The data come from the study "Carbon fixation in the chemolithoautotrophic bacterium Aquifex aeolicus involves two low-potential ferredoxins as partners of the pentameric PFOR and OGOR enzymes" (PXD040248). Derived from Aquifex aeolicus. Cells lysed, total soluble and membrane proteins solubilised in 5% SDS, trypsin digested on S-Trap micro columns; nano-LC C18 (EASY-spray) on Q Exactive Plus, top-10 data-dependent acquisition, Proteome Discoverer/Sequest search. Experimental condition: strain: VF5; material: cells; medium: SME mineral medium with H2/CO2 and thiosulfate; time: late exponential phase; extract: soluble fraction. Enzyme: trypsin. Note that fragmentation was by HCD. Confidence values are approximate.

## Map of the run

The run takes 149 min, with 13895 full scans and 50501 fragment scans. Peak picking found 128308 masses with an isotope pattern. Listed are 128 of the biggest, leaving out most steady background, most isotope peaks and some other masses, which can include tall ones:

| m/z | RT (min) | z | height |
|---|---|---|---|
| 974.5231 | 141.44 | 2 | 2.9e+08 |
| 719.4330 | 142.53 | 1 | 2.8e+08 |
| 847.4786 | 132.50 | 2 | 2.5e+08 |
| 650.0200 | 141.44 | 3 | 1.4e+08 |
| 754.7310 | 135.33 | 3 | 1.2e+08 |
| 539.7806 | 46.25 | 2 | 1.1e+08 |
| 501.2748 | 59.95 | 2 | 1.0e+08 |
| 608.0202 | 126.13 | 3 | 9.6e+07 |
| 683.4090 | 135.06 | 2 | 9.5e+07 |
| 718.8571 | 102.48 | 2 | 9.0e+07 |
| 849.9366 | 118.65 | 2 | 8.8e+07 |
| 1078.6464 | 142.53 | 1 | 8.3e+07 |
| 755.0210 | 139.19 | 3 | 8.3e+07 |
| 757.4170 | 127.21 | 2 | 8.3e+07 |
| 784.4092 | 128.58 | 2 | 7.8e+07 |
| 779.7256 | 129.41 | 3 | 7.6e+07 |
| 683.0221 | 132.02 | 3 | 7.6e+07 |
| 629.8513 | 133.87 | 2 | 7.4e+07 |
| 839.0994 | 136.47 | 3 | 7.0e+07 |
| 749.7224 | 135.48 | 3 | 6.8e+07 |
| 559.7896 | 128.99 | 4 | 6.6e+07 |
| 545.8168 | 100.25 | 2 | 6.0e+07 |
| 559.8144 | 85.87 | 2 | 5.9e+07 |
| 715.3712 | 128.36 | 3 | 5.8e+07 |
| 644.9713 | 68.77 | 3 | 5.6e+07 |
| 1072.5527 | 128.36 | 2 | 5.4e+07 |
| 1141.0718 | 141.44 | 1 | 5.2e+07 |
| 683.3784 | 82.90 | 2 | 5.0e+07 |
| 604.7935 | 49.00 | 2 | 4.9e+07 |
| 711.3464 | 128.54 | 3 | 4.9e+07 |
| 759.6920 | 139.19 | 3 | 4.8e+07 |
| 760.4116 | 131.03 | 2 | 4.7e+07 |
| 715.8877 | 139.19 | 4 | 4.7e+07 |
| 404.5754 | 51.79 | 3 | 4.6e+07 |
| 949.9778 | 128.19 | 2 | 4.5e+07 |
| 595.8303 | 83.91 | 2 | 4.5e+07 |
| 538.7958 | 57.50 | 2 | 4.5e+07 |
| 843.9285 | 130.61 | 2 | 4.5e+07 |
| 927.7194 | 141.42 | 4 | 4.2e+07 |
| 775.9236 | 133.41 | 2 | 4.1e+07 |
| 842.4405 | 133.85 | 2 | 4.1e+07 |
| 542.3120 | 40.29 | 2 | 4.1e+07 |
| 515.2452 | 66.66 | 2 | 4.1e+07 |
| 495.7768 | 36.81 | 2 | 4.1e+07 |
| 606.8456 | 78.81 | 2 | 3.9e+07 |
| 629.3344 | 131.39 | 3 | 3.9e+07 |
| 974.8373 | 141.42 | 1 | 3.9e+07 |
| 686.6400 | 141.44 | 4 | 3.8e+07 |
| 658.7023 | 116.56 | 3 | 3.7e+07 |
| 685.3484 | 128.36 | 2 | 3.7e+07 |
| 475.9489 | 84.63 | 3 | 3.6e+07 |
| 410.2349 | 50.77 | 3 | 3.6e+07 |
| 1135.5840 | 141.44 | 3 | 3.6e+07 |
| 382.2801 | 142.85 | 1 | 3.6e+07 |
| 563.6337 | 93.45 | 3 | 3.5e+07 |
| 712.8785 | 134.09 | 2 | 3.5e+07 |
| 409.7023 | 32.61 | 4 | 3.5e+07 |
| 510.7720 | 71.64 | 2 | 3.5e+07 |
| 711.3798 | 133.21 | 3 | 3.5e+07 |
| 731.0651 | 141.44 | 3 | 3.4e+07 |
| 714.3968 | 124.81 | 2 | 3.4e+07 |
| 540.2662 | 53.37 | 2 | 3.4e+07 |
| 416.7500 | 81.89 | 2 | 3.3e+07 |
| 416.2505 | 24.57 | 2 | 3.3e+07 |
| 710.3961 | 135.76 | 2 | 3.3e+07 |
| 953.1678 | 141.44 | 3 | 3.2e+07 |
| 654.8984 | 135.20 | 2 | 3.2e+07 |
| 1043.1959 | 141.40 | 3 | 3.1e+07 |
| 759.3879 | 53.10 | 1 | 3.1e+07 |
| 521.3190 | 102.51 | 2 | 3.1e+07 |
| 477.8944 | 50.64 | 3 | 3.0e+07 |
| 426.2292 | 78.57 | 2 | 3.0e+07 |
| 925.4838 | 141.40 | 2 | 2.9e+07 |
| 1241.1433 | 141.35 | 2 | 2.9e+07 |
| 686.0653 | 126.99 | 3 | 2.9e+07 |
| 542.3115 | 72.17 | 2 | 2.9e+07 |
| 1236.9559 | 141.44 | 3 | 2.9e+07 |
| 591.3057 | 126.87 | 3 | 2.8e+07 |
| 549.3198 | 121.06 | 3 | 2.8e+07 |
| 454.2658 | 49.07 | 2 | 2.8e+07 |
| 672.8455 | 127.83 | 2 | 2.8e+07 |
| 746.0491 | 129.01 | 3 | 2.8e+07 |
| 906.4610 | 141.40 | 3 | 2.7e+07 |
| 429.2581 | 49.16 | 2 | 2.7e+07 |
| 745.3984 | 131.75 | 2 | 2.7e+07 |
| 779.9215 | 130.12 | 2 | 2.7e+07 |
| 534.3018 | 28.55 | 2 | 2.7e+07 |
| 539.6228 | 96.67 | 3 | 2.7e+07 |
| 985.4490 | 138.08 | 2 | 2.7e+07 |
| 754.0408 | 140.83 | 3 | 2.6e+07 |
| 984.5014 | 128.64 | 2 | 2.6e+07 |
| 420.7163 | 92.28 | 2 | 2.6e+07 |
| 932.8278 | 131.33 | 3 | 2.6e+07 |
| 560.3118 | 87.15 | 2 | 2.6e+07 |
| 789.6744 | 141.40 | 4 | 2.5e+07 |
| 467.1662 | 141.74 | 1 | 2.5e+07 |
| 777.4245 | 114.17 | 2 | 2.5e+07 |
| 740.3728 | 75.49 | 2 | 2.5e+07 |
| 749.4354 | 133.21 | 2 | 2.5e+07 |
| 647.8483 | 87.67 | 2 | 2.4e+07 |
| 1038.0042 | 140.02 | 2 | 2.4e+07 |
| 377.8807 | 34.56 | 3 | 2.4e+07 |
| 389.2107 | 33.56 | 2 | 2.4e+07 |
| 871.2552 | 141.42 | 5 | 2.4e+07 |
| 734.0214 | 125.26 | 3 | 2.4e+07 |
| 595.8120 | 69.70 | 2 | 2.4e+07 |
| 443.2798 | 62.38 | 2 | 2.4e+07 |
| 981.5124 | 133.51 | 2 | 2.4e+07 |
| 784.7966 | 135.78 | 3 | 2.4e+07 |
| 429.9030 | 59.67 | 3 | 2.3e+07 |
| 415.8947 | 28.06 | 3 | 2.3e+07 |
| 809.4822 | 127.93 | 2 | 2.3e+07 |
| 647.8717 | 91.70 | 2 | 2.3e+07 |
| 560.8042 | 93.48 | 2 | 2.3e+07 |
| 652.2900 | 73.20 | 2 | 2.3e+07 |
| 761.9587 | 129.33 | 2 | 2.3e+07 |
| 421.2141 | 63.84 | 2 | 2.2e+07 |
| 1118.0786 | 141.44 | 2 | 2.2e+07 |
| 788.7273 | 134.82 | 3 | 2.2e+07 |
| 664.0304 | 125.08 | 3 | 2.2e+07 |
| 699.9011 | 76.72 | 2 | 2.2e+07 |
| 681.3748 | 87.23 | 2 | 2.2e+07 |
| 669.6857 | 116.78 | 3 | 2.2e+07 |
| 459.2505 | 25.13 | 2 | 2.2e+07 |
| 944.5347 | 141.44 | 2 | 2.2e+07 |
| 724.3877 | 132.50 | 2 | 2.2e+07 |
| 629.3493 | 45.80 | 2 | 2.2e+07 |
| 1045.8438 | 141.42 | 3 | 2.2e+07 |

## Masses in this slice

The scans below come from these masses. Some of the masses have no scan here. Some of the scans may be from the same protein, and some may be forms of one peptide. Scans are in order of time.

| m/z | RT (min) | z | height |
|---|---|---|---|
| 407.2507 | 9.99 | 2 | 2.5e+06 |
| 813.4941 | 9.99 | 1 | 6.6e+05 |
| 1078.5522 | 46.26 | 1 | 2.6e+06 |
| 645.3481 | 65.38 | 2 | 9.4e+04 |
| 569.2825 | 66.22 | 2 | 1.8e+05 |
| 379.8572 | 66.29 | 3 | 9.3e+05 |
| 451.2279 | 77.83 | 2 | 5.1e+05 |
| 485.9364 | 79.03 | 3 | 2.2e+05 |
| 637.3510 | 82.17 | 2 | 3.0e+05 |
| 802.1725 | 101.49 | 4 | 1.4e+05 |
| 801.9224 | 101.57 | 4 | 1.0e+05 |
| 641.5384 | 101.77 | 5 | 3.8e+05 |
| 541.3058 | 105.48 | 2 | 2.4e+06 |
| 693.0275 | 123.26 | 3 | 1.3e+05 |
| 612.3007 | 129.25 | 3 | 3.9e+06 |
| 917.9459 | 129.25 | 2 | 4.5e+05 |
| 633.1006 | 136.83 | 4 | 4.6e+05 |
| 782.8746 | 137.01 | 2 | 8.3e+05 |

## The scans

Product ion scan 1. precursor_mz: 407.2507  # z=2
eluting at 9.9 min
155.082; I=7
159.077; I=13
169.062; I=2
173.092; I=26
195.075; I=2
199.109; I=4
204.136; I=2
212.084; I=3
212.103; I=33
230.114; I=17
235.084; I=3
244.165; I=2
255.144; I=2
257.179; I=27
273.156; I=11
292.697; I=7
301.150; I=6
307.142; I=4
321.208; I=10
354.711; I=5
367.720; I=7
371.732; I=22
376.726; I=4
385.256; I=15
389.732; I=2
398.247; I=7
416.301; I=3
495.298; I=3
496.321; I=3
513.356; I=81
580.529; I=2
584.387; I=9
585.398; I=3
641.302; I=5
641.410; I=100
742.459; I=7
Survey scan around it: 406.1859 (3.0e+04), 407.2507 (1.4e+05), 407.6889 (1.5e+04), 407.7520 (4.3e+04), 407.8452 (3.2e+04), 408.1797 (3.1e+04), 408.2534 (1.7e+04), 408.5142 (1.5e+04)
Hits: {"ATGAPIRK": 0.99}
Protein: Ribonucleoside-diphosphate reductase subunit alpha (nrdA, O66503)
Peaks accounted for:
b2-H2O 155.082
TG internal 159.077
b2 173.092
b3-H2O 212.103
b3 230.114
y4^2 257.179
a4 273.156
y5^2 292.697
b4 301.150
y6^2 321.208
y7^2 371.732
prec-H2O^2 398.247
y3 416.301
y4-NH3 496.321
y4 513.356
y5 584.387
y6 641.410
y7 742.459

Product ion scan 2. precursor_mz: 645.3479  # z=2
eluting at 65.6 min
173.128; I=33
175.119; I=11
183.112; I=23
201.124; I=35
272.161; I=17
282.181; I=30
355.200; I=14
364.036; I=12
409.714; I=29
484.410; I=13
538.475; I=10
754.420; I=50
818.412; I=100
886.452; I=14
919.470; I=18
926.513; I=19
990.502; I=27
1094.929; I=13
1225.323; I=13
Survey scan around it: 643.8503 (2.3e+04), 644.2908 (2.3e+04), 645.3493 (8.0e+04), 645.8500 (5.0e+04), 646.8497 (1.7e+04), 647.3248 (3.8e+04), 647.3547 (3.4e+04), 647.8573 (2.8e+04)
Hits: {"VTVATPTLM[+15.9949]NAR": 0.90}
Protein: Ribonucleoside-diphosphate reductase subunit alpha (nrdA, O66503)
Peaks accounted for:
a2 173.128
y1 175.119
b2-H2O 183.112
b2 201.124
TVA internal 272.161
b3-H2O 282.181
y7^2 409.714
y7-CH4SO 754.420
y7 818.412
y8 919.470
y9-CH4SO 926.513
y9 990.502

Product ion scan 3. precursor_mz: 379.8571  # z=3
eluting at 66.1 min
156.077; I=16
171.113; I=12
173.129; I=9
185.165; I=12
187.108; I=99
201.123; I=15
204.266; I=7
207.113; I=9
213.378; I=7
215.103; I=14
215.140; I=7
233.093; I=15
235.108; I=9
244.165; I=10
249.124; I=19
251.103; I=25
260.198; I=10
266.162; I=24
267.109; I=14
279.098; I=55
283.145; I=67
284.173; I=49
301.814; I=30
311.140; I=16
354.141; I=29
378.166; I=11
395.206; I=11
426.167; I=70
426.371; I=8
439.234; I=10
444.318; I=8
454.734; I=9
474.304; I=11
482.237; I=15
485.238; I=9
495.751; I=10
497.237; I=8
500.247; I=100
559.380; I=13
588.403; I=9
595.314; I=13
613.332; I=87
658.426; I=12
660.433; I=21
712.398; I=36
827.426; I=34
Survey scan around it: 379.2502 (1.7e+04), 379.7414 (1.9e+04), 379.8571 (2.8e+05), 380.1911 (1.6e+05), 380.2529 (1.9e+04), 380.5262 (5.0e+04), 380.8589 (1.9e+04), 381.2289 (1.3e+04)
Hits: {"FYDVLSEHK": 0.99}
Protein: Ribonucleoside-diphosphate reductase subunit alpha (nrdA, O66503)
Peaks accounted for:
LS-CO internal 173.129
DV-CO internal 187.108
LS internal 201.123
y3^2 207.113
DV internal 215.103
YD-CO internal 251.103
y2-H2O 266.162
EH internal 267.109
YD internal 279.098
a2 283.145
y2 284.173
b2 311.140
SEH internal 354.141
YDV internal 378.166
y3-H2O 395.206
b3 426.167
y4-H2O 482.237
y8^2 495.751
y4 500.247
y5-H2O 595.314
y5 613.332
y6 712.398
y7 827.426

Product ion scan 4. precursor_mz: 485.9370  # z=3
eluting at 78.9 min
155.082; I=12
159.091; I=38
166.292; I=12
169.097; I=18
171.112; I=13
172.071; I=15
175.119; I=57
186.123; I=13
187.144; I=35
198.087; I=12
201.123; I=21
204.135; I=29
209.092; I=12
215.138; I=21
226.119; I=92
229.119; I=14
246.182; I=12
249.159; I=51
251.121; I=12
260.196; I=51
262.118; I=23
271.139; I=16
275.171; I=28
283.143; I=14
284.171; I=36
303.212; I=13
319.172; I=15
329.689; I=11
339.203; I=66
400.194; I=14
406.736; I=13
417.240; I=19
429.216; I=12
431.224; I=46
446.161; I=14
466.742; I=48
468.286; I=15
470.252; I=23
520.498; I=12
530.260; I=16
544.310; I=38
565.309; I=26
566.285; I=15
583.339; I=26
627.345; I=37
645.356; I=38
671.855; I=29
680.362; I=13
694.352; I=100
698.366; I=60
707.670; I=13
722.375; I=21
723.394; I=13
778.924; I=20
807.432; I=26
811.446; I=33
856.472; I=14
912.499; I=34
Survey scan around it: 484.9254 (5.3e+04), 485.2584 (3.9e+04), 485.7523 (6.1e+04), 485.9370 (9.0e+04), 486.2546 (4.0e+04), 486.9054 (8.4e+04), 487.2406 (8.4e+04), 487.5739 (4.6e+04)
Hits: {"KGSASITLDIWHK": 0.70, "KGSASLTLDIWHK": 0.25}
The I/L forms fit the peaks equally well.
Protein: Ribonucleoside-diphosphate reductase subunit alpha (nrdA, O66503)
Peaks accounted for (first sequence):
immonium W 159.091
b2-NH3 169.097
b2 186.123
y2 284.171
b5 431.224
y3 470.252
b6 544.310
y4 583.339
b7-H2O 627.345
b7 645.356
y5-H2O 680.362
y5 698.366
y6 811.446
y7 912.499

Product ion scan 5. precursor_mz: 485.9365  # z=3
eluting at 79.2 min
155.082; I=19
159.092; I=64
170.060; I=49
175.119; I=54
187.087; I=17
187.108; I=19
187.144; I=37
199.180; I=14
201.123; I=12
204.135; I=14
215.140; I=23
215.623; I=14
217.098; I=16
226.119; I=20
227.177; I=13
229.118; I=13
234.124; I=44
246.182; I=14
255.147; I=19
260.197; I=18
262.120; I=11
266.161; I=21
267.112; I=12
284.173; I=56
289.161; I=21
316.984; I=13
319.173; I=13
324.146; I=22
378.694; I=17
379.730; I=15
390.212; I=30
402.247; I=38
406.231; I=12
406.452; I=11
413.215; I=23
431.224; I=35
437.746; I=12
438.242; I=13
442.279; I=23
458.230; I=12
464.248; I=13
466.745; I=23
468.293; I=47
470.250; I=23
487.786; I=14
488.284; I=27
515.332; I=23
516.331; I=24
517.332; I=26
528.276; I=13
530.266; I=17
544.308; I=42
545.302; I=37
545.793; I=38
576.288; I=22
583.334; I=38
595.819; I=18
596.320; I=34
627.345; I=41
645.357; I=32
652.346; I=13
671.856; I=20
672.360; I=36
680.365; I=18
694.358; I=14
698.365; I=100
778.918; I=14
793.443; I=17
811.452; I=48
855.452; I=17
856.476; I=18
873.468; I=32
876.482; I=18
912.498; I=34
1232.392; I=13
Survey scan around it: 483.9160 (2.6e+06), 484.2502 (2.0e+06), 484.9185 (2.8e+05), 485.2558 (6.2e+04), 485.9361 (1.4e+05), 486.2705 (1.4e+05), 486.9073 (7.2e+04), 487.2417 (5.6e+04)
Hits: {"KGSASITLDIWHK": 0.75, "KGSASLTLDIWHK": 0.25}
The I/L forms fit the peaks equally well.
Protein: Ribonucleoside-diphosphate reductase subunit alpha (nrdA, O66503)
Peaks accounted for (first sequence):
immonium W 159.092
b3-H2O 255.147
y2-H2O 266.161
y2 284.173
b8^2 379.730
y6^2 406.231
b5-H2O 413.215
b5 431.224
y3 470.250
b6 544.308
y4 583.334
b7-H2O 627.345
b7 645.357
y5-H2O 680.365
y5 698.365
y6-H2O 793.443
y6 811.452
b9-H2O 855.452
b9 873.468
y7 912.498

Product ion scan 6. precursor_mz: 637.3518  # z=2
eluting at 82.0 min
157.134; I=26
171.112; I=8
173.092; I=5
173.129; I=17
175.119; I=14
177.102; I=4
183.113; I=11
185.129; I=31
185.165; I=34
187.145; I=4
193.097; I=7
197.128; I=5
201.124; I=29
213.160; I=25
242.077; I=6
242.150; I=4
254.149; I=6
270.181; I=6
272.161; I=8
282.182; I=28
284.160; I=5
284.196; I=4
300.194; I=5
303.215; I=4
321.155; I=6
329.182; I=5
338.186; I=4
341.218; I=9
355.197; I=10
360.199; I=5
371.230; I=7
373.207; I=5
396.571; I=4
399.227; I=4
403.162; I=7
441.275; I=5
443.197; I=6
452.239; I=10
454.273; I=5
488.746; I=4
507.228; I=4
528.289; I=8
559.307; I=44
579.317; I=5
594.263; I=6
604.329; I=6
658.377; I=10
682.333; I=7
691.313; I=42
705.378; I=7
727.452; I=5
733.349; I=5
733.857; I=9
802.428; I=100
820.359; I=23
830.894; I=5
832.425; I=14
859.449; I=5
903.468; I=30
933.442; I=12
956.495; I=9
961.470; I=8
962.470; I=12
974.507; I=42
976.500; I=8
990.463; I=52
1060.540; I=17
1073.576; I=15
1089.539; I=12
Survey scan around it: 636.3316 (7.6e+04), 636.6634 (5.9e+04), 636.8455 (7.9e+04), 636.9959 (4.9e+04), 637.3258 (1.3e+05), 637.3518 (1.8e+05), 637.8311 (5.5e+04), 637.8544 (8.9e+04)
Against scan 2, the neutral mass is about 15.99 Da lighter. The peaks in common include that scan's b2 and y1. Shifted by that mass: that scan's y7 to 802.428, y8 to 903.468, y9 to 974.507.
Hits: {"VTVATPTLMNAR": 0.99}
Protein: Ribonucleoside-diphosphate reductase subunit alpha (nrdA, O66503)
Peaks accounted for:
a2 173.129
y1 175.119
b2-H2O 183.113
b2 201.124
TVA-H2O internal 254.149
TVA internal 272.161
b3-H2O 282.182
b3 300.194
y3 360.199
b4 371.230
TVAT internal 373.207
y8^2 452.239
b5-H2O 454.273
y10-H2O^2 528.289
y5 604.329
y6 705.378
y7 802.428
y8 903.468
y9-H2O 956.495
y9 974.507
y10 1073.576

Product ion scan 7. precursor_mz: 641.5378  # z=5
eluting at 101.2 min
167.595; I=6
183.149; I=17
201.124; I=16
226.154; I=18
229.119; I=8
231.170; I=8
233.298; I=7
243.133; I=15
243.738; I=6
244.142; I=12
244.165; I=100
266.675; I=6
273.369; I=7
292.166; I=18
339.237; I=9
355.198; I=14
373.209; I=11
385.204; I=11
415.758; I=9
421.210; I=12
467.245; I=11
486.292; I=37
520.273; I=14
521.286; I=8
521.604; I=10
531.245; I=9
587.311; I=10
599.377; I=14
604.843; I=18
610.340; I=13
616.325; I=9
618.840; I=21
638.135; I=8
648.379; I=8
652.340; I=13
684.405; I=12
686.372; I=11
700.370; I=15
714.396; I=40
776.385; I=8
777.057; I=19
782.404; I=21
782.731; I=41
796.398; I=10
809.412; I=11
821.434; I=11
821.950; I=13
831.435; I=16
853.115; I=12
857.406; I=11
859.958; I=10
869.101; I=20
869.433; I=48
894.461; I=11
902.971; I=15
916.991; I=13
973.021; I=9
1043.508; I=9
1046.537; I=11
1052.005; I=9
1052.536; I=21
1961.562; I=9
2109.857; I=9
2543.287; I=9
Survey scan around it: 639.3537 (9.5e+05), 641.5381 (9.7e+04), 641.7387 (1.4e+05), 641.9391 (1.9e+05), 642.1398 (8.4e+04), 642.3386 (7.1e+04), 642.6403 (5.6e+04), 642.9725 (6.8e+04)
Hits: {"YKEVKPLPGSHYYVGIKEDGTQDILEPK": 0.99}
Protein: Ribonucleoside-diphosphate reductase subunit alpha (nrdA, O66503)
Peaks accounted for:
EV-CO internal 201.124
y2-H2O 226.154
EV internal 229.119
LE internal 243.133
y2 244.165
b2 292.166
KPL internal 339.237
y3-H2O 355.198
y3 373.209
b3 421.210
b12^3 467.245
y4 486.292
b4 520.273
b13^3 521.604
y5 599.377
b11^2 618.840
prec-NH3^5 638.135
b5 648.379
b12^2 700.370
y6 714.396
y21^3 782.731
y15^2 821.434
b14^2 831.435
b15^2 859.958
b23^3 869.101
b23^3 isotope 869.433
y16-NH3^2 894.461
y16^2 902.971

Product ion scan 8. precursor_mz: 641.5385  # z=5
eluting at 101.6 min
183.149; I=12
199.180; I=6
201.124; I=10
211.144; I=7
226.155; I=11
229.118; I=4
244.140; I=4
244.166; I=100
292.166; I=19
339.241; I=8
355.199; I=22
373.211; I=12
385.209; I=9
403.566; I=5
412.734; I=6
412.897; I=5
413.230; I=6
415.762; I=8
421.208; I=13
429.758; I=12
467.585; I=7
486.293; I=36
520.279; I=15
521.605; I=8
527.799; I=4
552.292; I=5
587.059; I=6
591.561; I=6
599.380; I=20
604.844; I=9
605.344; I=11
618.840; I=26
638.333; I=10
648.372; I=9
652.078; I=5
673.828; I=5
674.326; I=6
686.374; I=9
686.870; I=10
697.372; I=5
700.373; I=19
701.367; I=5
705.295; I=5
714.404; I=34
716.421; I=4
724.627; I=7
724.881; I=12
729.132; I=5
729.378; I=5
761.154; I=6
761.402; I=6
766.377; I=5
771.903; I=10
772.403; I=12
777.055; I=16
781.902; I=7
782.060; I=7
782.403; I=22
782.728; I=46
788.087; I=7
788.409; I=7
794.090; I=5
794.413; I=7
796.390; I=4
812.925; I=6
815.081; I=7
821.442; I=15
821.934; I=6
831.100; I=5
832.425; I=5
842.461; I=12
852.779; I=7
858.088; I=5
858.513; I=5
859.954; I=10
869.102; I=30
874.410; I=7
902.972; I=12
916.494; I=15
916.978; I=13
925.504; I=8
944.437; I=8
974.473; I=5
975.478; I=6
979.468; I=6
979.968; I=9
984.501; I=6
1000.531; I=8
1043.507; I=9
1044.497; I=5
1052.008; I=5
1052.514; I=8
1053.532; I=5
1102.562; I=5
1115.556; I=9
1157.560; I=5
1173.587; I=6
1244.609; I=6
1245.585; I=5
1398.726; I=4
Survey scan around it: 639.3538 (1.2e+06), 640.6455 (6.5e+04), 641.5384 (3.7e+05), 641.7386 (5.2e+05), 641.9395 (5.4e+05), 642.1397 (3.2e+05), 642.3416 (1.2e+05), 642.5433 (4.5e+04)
Same precursor as scan 7 and at about the same time. The peaks in common include that scan's y2, y3, y4, y5, y6, y15^2, y16^2 and y21^3.
Hits: {"YKEVKPLPGSHYYVGIKEDGTQDILEPK": 0.99}
Protein: Ribonucleoside-diphosphate reductase subunit alpha (nrdA, O66503)
Peaks accounted for:
PL-CO internal 183.149
EV-CO internal 201.124
PL internal 211.144
y2-H2O 226.155
EV internal 229.118
y2 244.166
b2 292.166
KPL internal 339.241
y3-H2O 355.199
y3 373.211
y7-H2O^2 412.734
b11^3 412.897
b11^3 isotope 413.230
b3 421.208
b7^2 429.758
y4 486.293
b4 520.279
b13^3 521.605
y5 599.380
b11^2 618.840
b5 648.372
y6-NH3 697.372
b12^2 700.373
PGSHYY internal 705.295
y6 714.404
y14^2 771.903
y14^2 isotope 772.403
b13^2 781.902
y21^3 782.728
y15-NH3^2 812.925
y15^2 821.442
y7 842.461
y23^3 852.779
b7 858.513
b15^2 859.954
b23^3 869.102
y16^2 902.972
b16^2 916.494
y8-H2O 925.504
y17^2 984.501
y9 1000.531
b19^2 1102.562
y10 1115.556
y21^2 1173.587
y11 1244.609

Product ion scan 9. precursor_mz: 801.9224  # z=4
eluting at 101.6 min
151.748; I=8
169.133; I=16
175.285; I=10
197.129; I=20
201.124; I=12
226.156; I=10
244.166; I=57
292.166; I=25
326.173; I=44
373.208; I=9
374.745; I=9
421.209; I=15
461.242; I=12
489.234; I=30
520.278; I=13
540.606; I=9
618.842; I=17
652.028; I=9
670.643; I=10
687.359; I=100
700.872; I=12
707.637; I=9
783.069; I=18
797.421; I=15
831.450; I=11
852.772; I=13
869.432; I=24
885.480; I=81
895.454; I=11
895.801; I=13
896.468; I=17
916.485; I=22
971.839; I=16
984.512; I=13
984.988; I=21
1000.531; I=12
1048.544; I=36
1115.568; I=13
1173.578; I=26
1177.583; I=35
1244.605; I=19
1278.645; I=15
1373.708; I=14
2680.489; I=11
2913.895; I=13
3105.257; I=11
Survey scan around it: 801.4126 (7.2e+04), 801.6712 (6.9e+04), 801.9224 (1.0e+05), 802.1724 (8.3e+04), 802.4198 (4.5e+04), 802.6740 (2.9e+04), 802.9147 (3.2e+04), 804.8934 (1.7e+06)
Hits: {"YKEVKPLPGSHYYVGIKEDGTQDILEPK isolated at M+1": 0.90}
Protein: Ribonucleoside-diphosphate reductase subunit alpha (nrdA, O66503)
Peaks accounted for:
y2-H2O 226.156
y2 244.166
b2 292.166
y3 373.208
b3 421.209
b4 520.278
b11^2 618.842
prec-NH3^4 797.421
b14^2 831.450
y23^3 852.772
b16^2 916.485
y17^2 984.512
y9 1000.531
y10 1115.568
y21^2 1173.578
y11 1244.605
y23^2 1278.645

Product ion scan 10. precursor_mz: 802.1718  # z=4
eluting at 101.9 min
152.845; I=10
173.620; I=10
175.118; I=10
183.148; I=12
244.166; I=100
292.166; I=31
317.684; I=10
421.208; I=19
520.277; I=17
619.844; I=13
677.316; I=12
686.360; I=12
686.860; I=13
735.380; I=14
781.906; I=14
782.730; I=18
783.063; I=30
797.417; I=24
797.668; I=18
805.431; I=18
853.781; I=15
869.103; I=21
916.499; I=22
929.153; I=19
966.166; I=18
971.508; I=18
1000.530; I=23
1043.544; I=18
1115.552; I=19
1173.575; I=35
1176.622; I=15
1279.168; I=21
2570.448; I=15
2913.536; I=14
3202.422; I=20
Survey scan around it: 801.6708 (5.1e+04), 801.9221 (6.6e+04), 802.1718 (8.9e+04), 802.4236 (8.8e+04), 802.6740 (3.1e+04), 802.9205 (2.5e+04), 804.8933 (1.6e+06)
Hits: {"YKEVKPLPGSHYYVGIKEDGTQDILEPK isolated at M+2": 0.90}
Protein: Ribonucleoside-diphosphate reductase subunit alpha (nrdA, O66503)
Peaks accounted for:
y2 244.166
b2 292.166
b3 421.208
b4 520.277
y12^2 686.860
b19^3 735.380
b13^2 781.906
y21^3 782.730
y21^3 isotope 783.063
prec-NH3^4 797.417
prec-NH3^4 isotope 797.668
b23^3 869.103
b16^2 916.499
y26^3 971.508
y9 1000.530
y10 1115.552
y21^2 1173.575

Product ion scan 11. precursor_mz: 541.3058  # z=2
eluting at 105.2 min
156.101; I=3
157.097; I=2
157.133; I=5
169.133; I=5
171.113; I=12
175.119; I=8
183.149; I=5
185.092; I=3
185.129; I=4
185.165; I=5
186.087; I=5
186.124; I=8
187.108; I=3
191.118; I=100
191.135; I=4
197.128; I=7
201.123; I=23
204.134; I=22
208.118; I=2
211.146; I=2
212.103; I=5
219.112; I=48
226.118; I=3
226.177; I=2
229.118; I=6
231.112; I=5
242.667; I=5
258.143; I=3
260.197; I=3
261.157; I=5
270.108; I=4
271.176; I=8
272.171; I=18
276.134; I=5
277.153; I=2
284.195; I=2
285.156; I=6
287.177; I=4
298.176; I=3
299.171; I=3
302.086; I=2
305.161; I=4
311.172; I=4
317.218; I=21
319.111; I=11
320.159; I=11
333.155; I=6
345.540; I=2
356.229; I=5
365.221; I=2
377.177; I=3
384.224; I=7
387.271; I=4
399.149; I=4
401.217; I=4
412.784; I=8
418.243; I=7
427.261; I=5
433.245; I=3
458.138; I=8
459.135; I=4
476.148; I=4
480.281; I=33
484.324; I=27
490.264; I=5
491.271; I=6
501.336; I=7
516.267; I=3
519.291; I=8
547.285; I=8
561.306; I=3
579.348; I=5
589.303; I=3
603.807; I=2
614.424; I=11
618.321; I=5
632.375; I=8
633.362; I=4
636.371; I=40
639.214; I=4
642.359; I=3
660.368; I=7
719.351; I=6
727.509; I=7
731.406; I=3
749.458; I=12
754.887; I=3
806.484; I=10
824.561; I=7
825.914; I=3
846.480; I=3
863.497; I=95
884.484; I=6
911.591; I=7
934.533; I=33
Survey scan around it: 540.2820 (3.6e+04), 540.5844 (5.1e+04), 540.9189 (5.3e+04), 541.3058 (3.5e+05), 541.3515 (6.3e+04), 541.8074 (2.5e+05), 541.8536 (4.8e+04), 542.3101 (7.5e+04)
Hits: {"FAGGLGVYLGK": 0.99}
Protein: Ribonucleoside-diphosphate reductase subunit alpha (nrdA, O66503)
Peaks accounted for:
GV internal 157.097
GL internal 171.113
AGG internal 186.087
y2-H2O 186.124
y2-NH3 187.108
a2 191.118
y2 204.134
b2 219.112
b3 276.134
YL internal 277.153
GGLG internal 285.156
AGGL internal 299.171
a4 305.161
y3 317.218
GVY internal 320.159
b4 333.155
LGVY internal 433.245
y4 480.281
y5 579.348
y6 636.371
y7 749.458
y8 806.484
y9 863.497
y10 934.533

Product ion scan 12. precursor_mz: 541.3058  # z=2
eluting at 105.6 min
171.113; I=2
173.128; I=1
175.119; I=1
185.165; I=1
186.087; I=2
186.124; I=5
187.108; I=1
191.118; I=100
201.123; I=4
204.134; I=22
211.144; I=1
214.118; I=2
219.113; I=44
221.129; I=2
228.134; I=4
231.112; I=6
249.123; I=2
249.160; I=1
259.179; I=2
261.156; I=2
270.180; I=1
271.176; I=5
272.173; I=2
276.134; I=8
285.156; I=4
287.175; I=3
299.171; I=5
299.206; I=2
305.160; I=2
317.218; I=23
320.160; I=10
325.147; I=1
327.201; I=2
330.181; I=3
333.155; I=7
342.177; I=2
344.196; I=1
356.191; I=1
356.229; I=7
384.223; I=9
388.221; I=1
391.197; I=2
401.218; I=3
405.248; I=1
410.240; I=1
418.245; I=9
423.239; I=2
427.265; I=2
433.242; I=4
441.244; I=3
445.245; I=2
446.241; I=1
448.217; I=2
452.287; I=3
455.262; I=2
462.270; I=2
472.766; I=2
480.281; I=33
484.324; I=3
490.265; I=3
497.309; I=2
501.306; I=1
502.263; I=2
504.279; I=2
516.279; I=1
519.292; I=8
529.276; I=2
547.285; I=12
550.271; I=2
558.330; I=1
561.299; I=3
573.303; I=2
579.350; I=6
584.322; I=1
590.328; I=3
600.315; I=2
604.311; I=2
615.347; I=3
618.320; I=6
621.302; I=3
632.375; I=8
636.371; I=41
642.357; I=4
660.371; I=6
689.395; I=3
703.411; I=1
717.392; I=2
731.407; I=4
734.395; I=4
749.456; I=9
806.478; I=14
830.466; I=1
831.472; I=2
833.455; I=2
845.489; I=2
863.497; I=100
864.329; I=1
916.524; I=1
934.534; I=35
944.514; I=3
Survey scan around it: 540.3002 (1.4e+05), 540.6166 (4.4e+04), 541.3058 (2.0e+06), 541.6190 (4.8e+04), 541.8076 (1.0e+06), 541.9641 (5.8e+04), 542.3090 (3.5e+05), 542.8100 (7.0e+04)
The same precursor as scan 11 and at about the same time. Shared peaks include scan 11's y3, y4, y5, y6, y7, y8, y9 and y10.
Hits: {"FAGGLGVYLGK": 0.99}
Protein: Ribonucleoside-diphosphate reductase subunit alpha (nrdA, O66503)
Peaks accounted for:
GL internal 171.113
AGG internal 186.087
y2-H2O 186.124
y2-NH3 187.108
a2 191.118
y2 204.134
b2 219.113
GGL internal 228.134
LGV internal 270.180
b3 276.134
GGLG internal 285.156
AGGL internal 299.171
y3-H2O 299.206
a4 305.160
y3 317.218
GVY internal 320.160
GLGV internal 327.201
b4 333.155
a5 418.245
LGVY internal 433.242
b5 446.241
y4-H2O 462.270
y4 480.281
y5 579.350
b7-H2O 584.322
y6 636.371
y7 749.456
y8 806.478
y9 863.497
y10 934.534

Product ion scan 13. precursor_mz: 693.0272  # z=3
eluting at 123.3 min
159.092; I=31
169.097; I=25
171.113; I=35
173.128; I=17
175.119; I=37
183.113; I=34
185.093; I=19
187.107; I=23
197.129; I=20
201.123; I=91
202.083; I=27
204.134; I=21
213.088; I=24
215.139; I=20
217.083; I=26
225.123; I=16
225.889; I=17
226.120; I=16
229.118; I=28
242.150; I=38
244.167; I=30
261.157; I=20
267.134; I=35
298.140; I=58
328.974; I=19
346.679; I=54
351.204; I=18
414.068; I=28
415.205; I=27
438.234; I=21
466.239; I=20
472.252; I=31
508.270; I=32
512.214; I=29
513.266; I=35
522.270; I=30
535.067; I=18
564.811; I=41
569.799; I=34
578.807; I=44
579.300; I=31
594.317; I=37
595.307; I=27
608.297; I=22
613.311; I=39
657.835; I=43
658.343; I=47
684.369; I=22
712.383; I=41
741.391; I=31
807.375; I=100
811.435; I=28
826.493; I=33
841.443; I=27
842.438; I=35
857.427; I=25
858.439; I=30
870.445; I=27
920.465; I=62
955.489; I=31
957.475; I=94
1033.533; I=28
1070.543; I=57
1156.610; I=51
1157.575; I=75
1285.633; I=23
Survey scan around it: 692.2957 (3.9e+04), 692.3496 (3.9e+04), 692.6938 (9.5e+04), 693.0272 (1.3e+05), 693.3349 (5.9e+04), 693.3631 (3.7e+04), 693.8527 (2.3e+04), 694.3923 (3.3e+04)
Hits: {"LKNREDWTLIDPYWAR isolated at M+1": 0.90}
Protein: Ribonucleoside-diphosphate reductase subunit alpha (nrdA, O66503)
Peaks accounted for:
immonium W 159.092
y1 175.119
y5^2 346.679
y3-NH3 415.205
y8-H2O^2 508.270
b8-H2O^2 513.266
b8^2 522.270
b9-H2O^2 569.799
b9^2 578.807
y4 595.307
b12^2 741.391
y6 807.375
y7 920.465
y8 1033.533
b9 1156.610

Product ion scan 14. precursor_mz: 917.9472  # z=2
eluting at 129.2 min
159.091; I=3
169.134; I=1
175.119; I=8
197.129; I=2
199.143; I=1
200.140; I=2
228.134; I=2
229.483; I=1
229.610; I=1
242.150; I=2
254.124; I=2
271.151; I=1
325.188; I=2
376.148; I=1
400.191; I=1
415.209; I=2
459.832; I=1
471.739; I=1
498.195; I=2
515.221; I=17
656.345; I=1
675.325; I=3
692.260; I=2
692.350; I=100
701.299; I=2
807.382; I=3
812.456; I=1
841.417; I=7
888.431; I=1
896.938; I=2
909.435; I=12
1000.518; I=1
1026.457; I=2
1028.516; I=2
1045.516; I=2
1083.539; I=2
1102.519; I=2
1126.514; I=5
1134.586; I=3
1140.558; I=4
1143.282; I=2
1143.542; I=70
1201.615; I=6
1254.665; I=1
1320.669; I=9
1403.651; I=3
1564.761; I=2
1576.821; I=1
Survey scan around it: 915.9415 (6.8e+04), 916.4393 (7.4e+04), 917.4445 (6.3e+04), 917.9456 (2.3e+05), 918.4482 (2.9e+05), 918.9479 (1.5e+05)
Hits: {"NREDWTLIDPYWAR": 0.99}
Protein: Ribonucleoside-diphosphate reductase subunit alpha (nrdA, O66503)
Peaks accounted for:
immonium W 159.091
y1 175.119
b2-NH3 254.124
b2 271.151
DPY internal 376.148
b3 400.191
y3-NH3 415.209
b4-NH3 498.195
b4 515.221
y5-NH3 675.325
y5 692.350
b5 701.299
y6 807.382
prec-NH3^2 909.435
a8 1000.518
b8 1028.516
b9-NH3 1126.514
y9 1134.586
b9 1143.542
y10 1320.669
b11 1403.651

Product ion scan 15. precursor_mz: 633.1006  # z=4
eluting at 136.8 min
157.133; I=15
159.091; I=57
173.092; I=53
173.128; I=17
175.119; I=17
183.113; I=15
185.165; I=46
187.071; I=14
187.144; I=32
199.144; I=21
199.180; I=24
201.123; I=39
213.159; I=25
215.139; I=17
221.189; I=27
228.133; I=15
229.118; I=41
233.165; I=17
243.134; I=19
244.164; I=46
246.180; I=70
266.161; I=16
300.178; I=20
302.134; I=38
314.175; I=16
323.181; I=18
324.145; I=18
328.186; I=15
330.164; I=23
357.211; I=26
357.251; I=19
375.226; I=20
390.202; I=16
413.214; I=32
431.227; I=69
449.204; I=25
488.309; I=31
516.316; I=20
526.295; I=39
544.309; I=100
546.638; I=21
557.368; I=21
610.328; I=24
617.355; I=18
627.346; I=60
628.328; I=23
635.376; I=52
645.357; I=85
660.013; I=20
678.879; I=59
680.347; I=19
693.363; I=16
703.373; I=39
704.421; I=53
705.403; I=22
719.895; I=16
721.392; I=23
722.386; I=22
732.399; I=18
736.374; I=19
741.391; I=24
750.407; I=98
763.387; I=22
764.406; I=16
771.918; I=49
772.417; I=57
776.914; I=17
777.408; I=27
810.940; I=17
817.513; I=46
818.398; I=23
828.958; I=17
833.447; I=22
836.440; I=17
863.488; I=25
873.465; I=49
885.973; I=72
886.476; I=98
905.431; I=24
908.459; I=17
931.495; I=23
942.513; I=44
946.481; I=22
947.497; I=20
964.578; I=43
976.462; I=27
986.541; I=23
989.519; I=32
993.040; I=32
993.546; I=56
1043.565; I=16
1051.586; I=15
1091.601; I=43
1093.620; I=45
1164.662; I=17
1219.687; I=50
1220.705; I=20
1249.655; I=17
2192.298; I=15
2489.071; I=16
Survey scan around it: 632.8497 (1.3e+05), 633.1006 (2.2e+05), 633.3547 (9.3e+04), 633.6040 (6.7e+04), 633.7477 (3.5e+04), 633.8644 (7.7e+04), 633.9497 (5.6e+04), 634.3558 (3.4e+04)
Hits: {"KGSASITLDIWHKDILDFLEVK isolated at M+1": 0.98}
Protein: Ribonucleoside-diphosphate reductase subunit alpha (nrdA, O66503)
Peaks accounted for:
immonium W 159.091
SI-CO internal 173.128
SI-H2O internal 183.113
IT-CO internal 187.144
SI internal 201.123
IT internal 215.139
LD internal 229.118
LE internal 243.134
y2 246.180
HK internal 266.161
b7-H2O^2 314.175
b7^2 323.181
WH internal 324.145
TLD internal 330.164
y3-H2O 357.211
y3 375.226
FLE internal 390.202
b5-H2O 413.214
b5 431.227
y4 488.309
a6 516.316
b6-H2O 526.295
b6 544.309
y5-H2O 617.355
b7-H2O 627.346
b7-NH3 628.328
y5 635.376
b7 645.357
y11^2 678.879
y6-H2O 732.399
y6 750.407
y12^2 771.918
y12^2 isotope 772.417
b14^2 776.914
b15^2 833.447
y7 863.488
b9 873.465
y14^2 885.973
y14^2 isotope 886.476
y15^2 942.513
b17^2 947.497
b10 986.541
y16^2 993.040
y16^2 isotope 993.546
y9 1091.601
y10 1219.687

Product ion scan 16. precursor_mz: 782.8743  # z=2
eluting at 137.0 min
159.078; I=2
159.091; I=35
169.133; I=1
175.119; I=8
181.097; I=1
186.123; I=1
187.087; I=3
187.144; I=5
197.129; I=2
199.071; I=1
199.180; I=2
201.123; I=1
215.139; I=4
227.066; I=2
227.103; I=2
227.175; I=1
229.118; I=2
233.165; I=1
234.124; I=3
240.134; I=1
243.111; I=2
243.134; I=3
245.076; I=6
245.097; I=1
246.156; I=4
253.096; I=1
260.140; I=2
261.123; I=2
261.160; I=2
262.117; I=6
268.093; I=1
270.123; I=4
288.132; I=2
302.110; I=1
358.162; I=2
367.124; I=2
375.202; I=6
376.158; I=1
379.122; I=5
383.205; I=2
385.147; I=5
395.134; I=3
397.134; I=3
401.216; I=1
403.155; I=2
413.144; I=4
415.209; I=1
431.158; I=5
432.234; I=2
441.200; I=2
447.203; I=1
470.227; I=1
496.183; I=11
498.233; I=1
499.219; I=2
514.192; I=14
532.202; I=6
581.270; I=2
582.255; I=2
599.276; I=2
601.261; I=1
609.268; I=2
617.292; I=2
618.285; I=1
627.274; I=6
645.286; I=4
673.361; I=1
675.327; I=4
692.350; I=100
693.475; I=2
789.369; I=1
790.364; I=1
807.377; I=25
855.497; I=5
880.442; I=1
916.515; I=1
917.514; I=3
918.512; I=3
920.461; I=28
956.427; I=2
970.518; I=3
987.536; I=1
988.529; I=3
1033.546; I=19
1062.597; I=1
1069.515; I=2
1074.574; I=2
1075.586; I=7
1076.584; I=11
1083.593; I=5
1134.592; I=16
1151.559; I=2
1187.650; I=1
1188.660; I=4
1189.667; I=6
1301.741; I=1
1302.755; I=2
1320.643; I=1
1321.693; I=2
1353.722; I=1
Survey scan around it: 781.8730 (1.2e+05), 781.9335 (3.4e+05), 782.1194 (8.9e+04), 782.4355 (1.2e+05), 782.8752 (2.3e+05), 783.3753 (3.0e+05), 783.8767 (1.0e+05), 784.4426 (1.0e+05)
Relative to scan 14, this peptide measures about 270.15 Da lighter. Recurring here: that scan's y1, y5, y6 and y9. Moved by the same mass: that scan's b4 to 245.076 (b2 here), b5 to 431.158 (b3 here).
Hits: {"EDWTLIDPYWAR": 0.99}
Protein: Ribonucleoside-diphosphate reductase subunit alpha (nrdA, O66503)
Peaks accounted for:
immonium W 159.091
y1 175.119
TL-CO internal 187.144
TL-H2O internal 197.129
LI-CO internal 199.180
ID-CO internal 201.123
TL internal 215.139
b2-H2O 227.066
LI internal 227.175
ID internal 229.118
b2 245.076
y2 246.156
WT-CO internal 260.140
PY internal 261.123
WT-H2O internal 270.123
WT internal 288.132
DW internal 302.110
WTL-H2O internal 383.205
WTL internal 401.216
b3-H2O 413.144
y3-NH3 415.209
b3 431.158
y3 432.234
PYW internal 447.203
b4-H2O 514.192
b4 532.202
a5 617.292
b5-H2O 627.274
b5 645.286
y5-NH3 675.327
y5 692.350
y6-H2O 789.369
y6 807.377
y7 920.461
y8 1033.546
y9 1134.592

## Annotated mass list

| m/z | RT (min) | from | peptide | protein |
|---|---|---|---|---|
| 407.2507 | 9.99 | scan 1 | ATGAPIRK | nrdA |
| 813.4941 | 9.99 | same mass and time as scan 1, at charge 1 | ATGAPIRK | nrdA |
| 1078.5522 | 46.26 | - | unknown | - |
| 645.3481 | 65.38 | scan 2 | VTVATPTLM[+15.9949]NAR | nrdA |
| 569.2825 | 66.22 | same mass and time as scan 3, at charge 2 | FYDVLSEHK | nrdA |
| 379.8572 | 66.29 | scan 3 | FYDVLSEHK | nrdA |
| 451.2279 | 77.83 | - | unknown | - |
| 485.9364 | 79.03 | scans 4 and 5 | KGSASITLDIWHK (I or L uncertain) | nrdA |
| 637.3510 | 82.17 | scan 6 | VTVATPTLMNAR | nrdA |
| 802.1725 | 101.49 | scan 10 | YKEVKPLPGSHYYVGIKEDGTQDILEPK isolated at M+2 | nrdA |
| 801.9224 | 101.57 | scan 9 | YKEVKPLPGSHYYVGIKEDGTQDILEPK isolated at M+1 | nrdA |
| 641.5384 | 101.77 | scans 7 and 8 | YKEVKPLPGSHYYVGIKEDGTQDILEPK | nrdA |
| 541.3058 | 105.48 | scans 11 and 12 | FAGGLGVYLGK | nrdA |
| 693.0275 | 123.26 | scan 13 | LKNREDWTLIDPYWAR isolated at M+1 | nrdA |
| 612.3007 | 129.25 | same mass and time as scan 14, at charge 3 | NREDWTLIDPYWAR | nrdA |
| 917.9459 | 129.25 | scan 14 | NREDWTLIDPYWAR | nrdA |
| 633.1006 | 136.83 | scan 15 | KGSASITLDIWHKDILDFLEVK isolated at M+1 | nrdA |
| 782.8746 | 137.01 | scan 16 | EDWTLIDPYWAR | nrdA |

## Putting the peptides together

- Scans 1, 2, 3, 4, 5, 6, 7, 8, 9, 10, 11, 12, 13, 14, 15 and 16: 10 peptides of Ribonucleoside-diphosphate reductase subunit alpha (nrdA, O66503). These scans cover residues 206-226, 260-270, 273-280, 309-330, 357-372 and 384-411 of its 801 residues.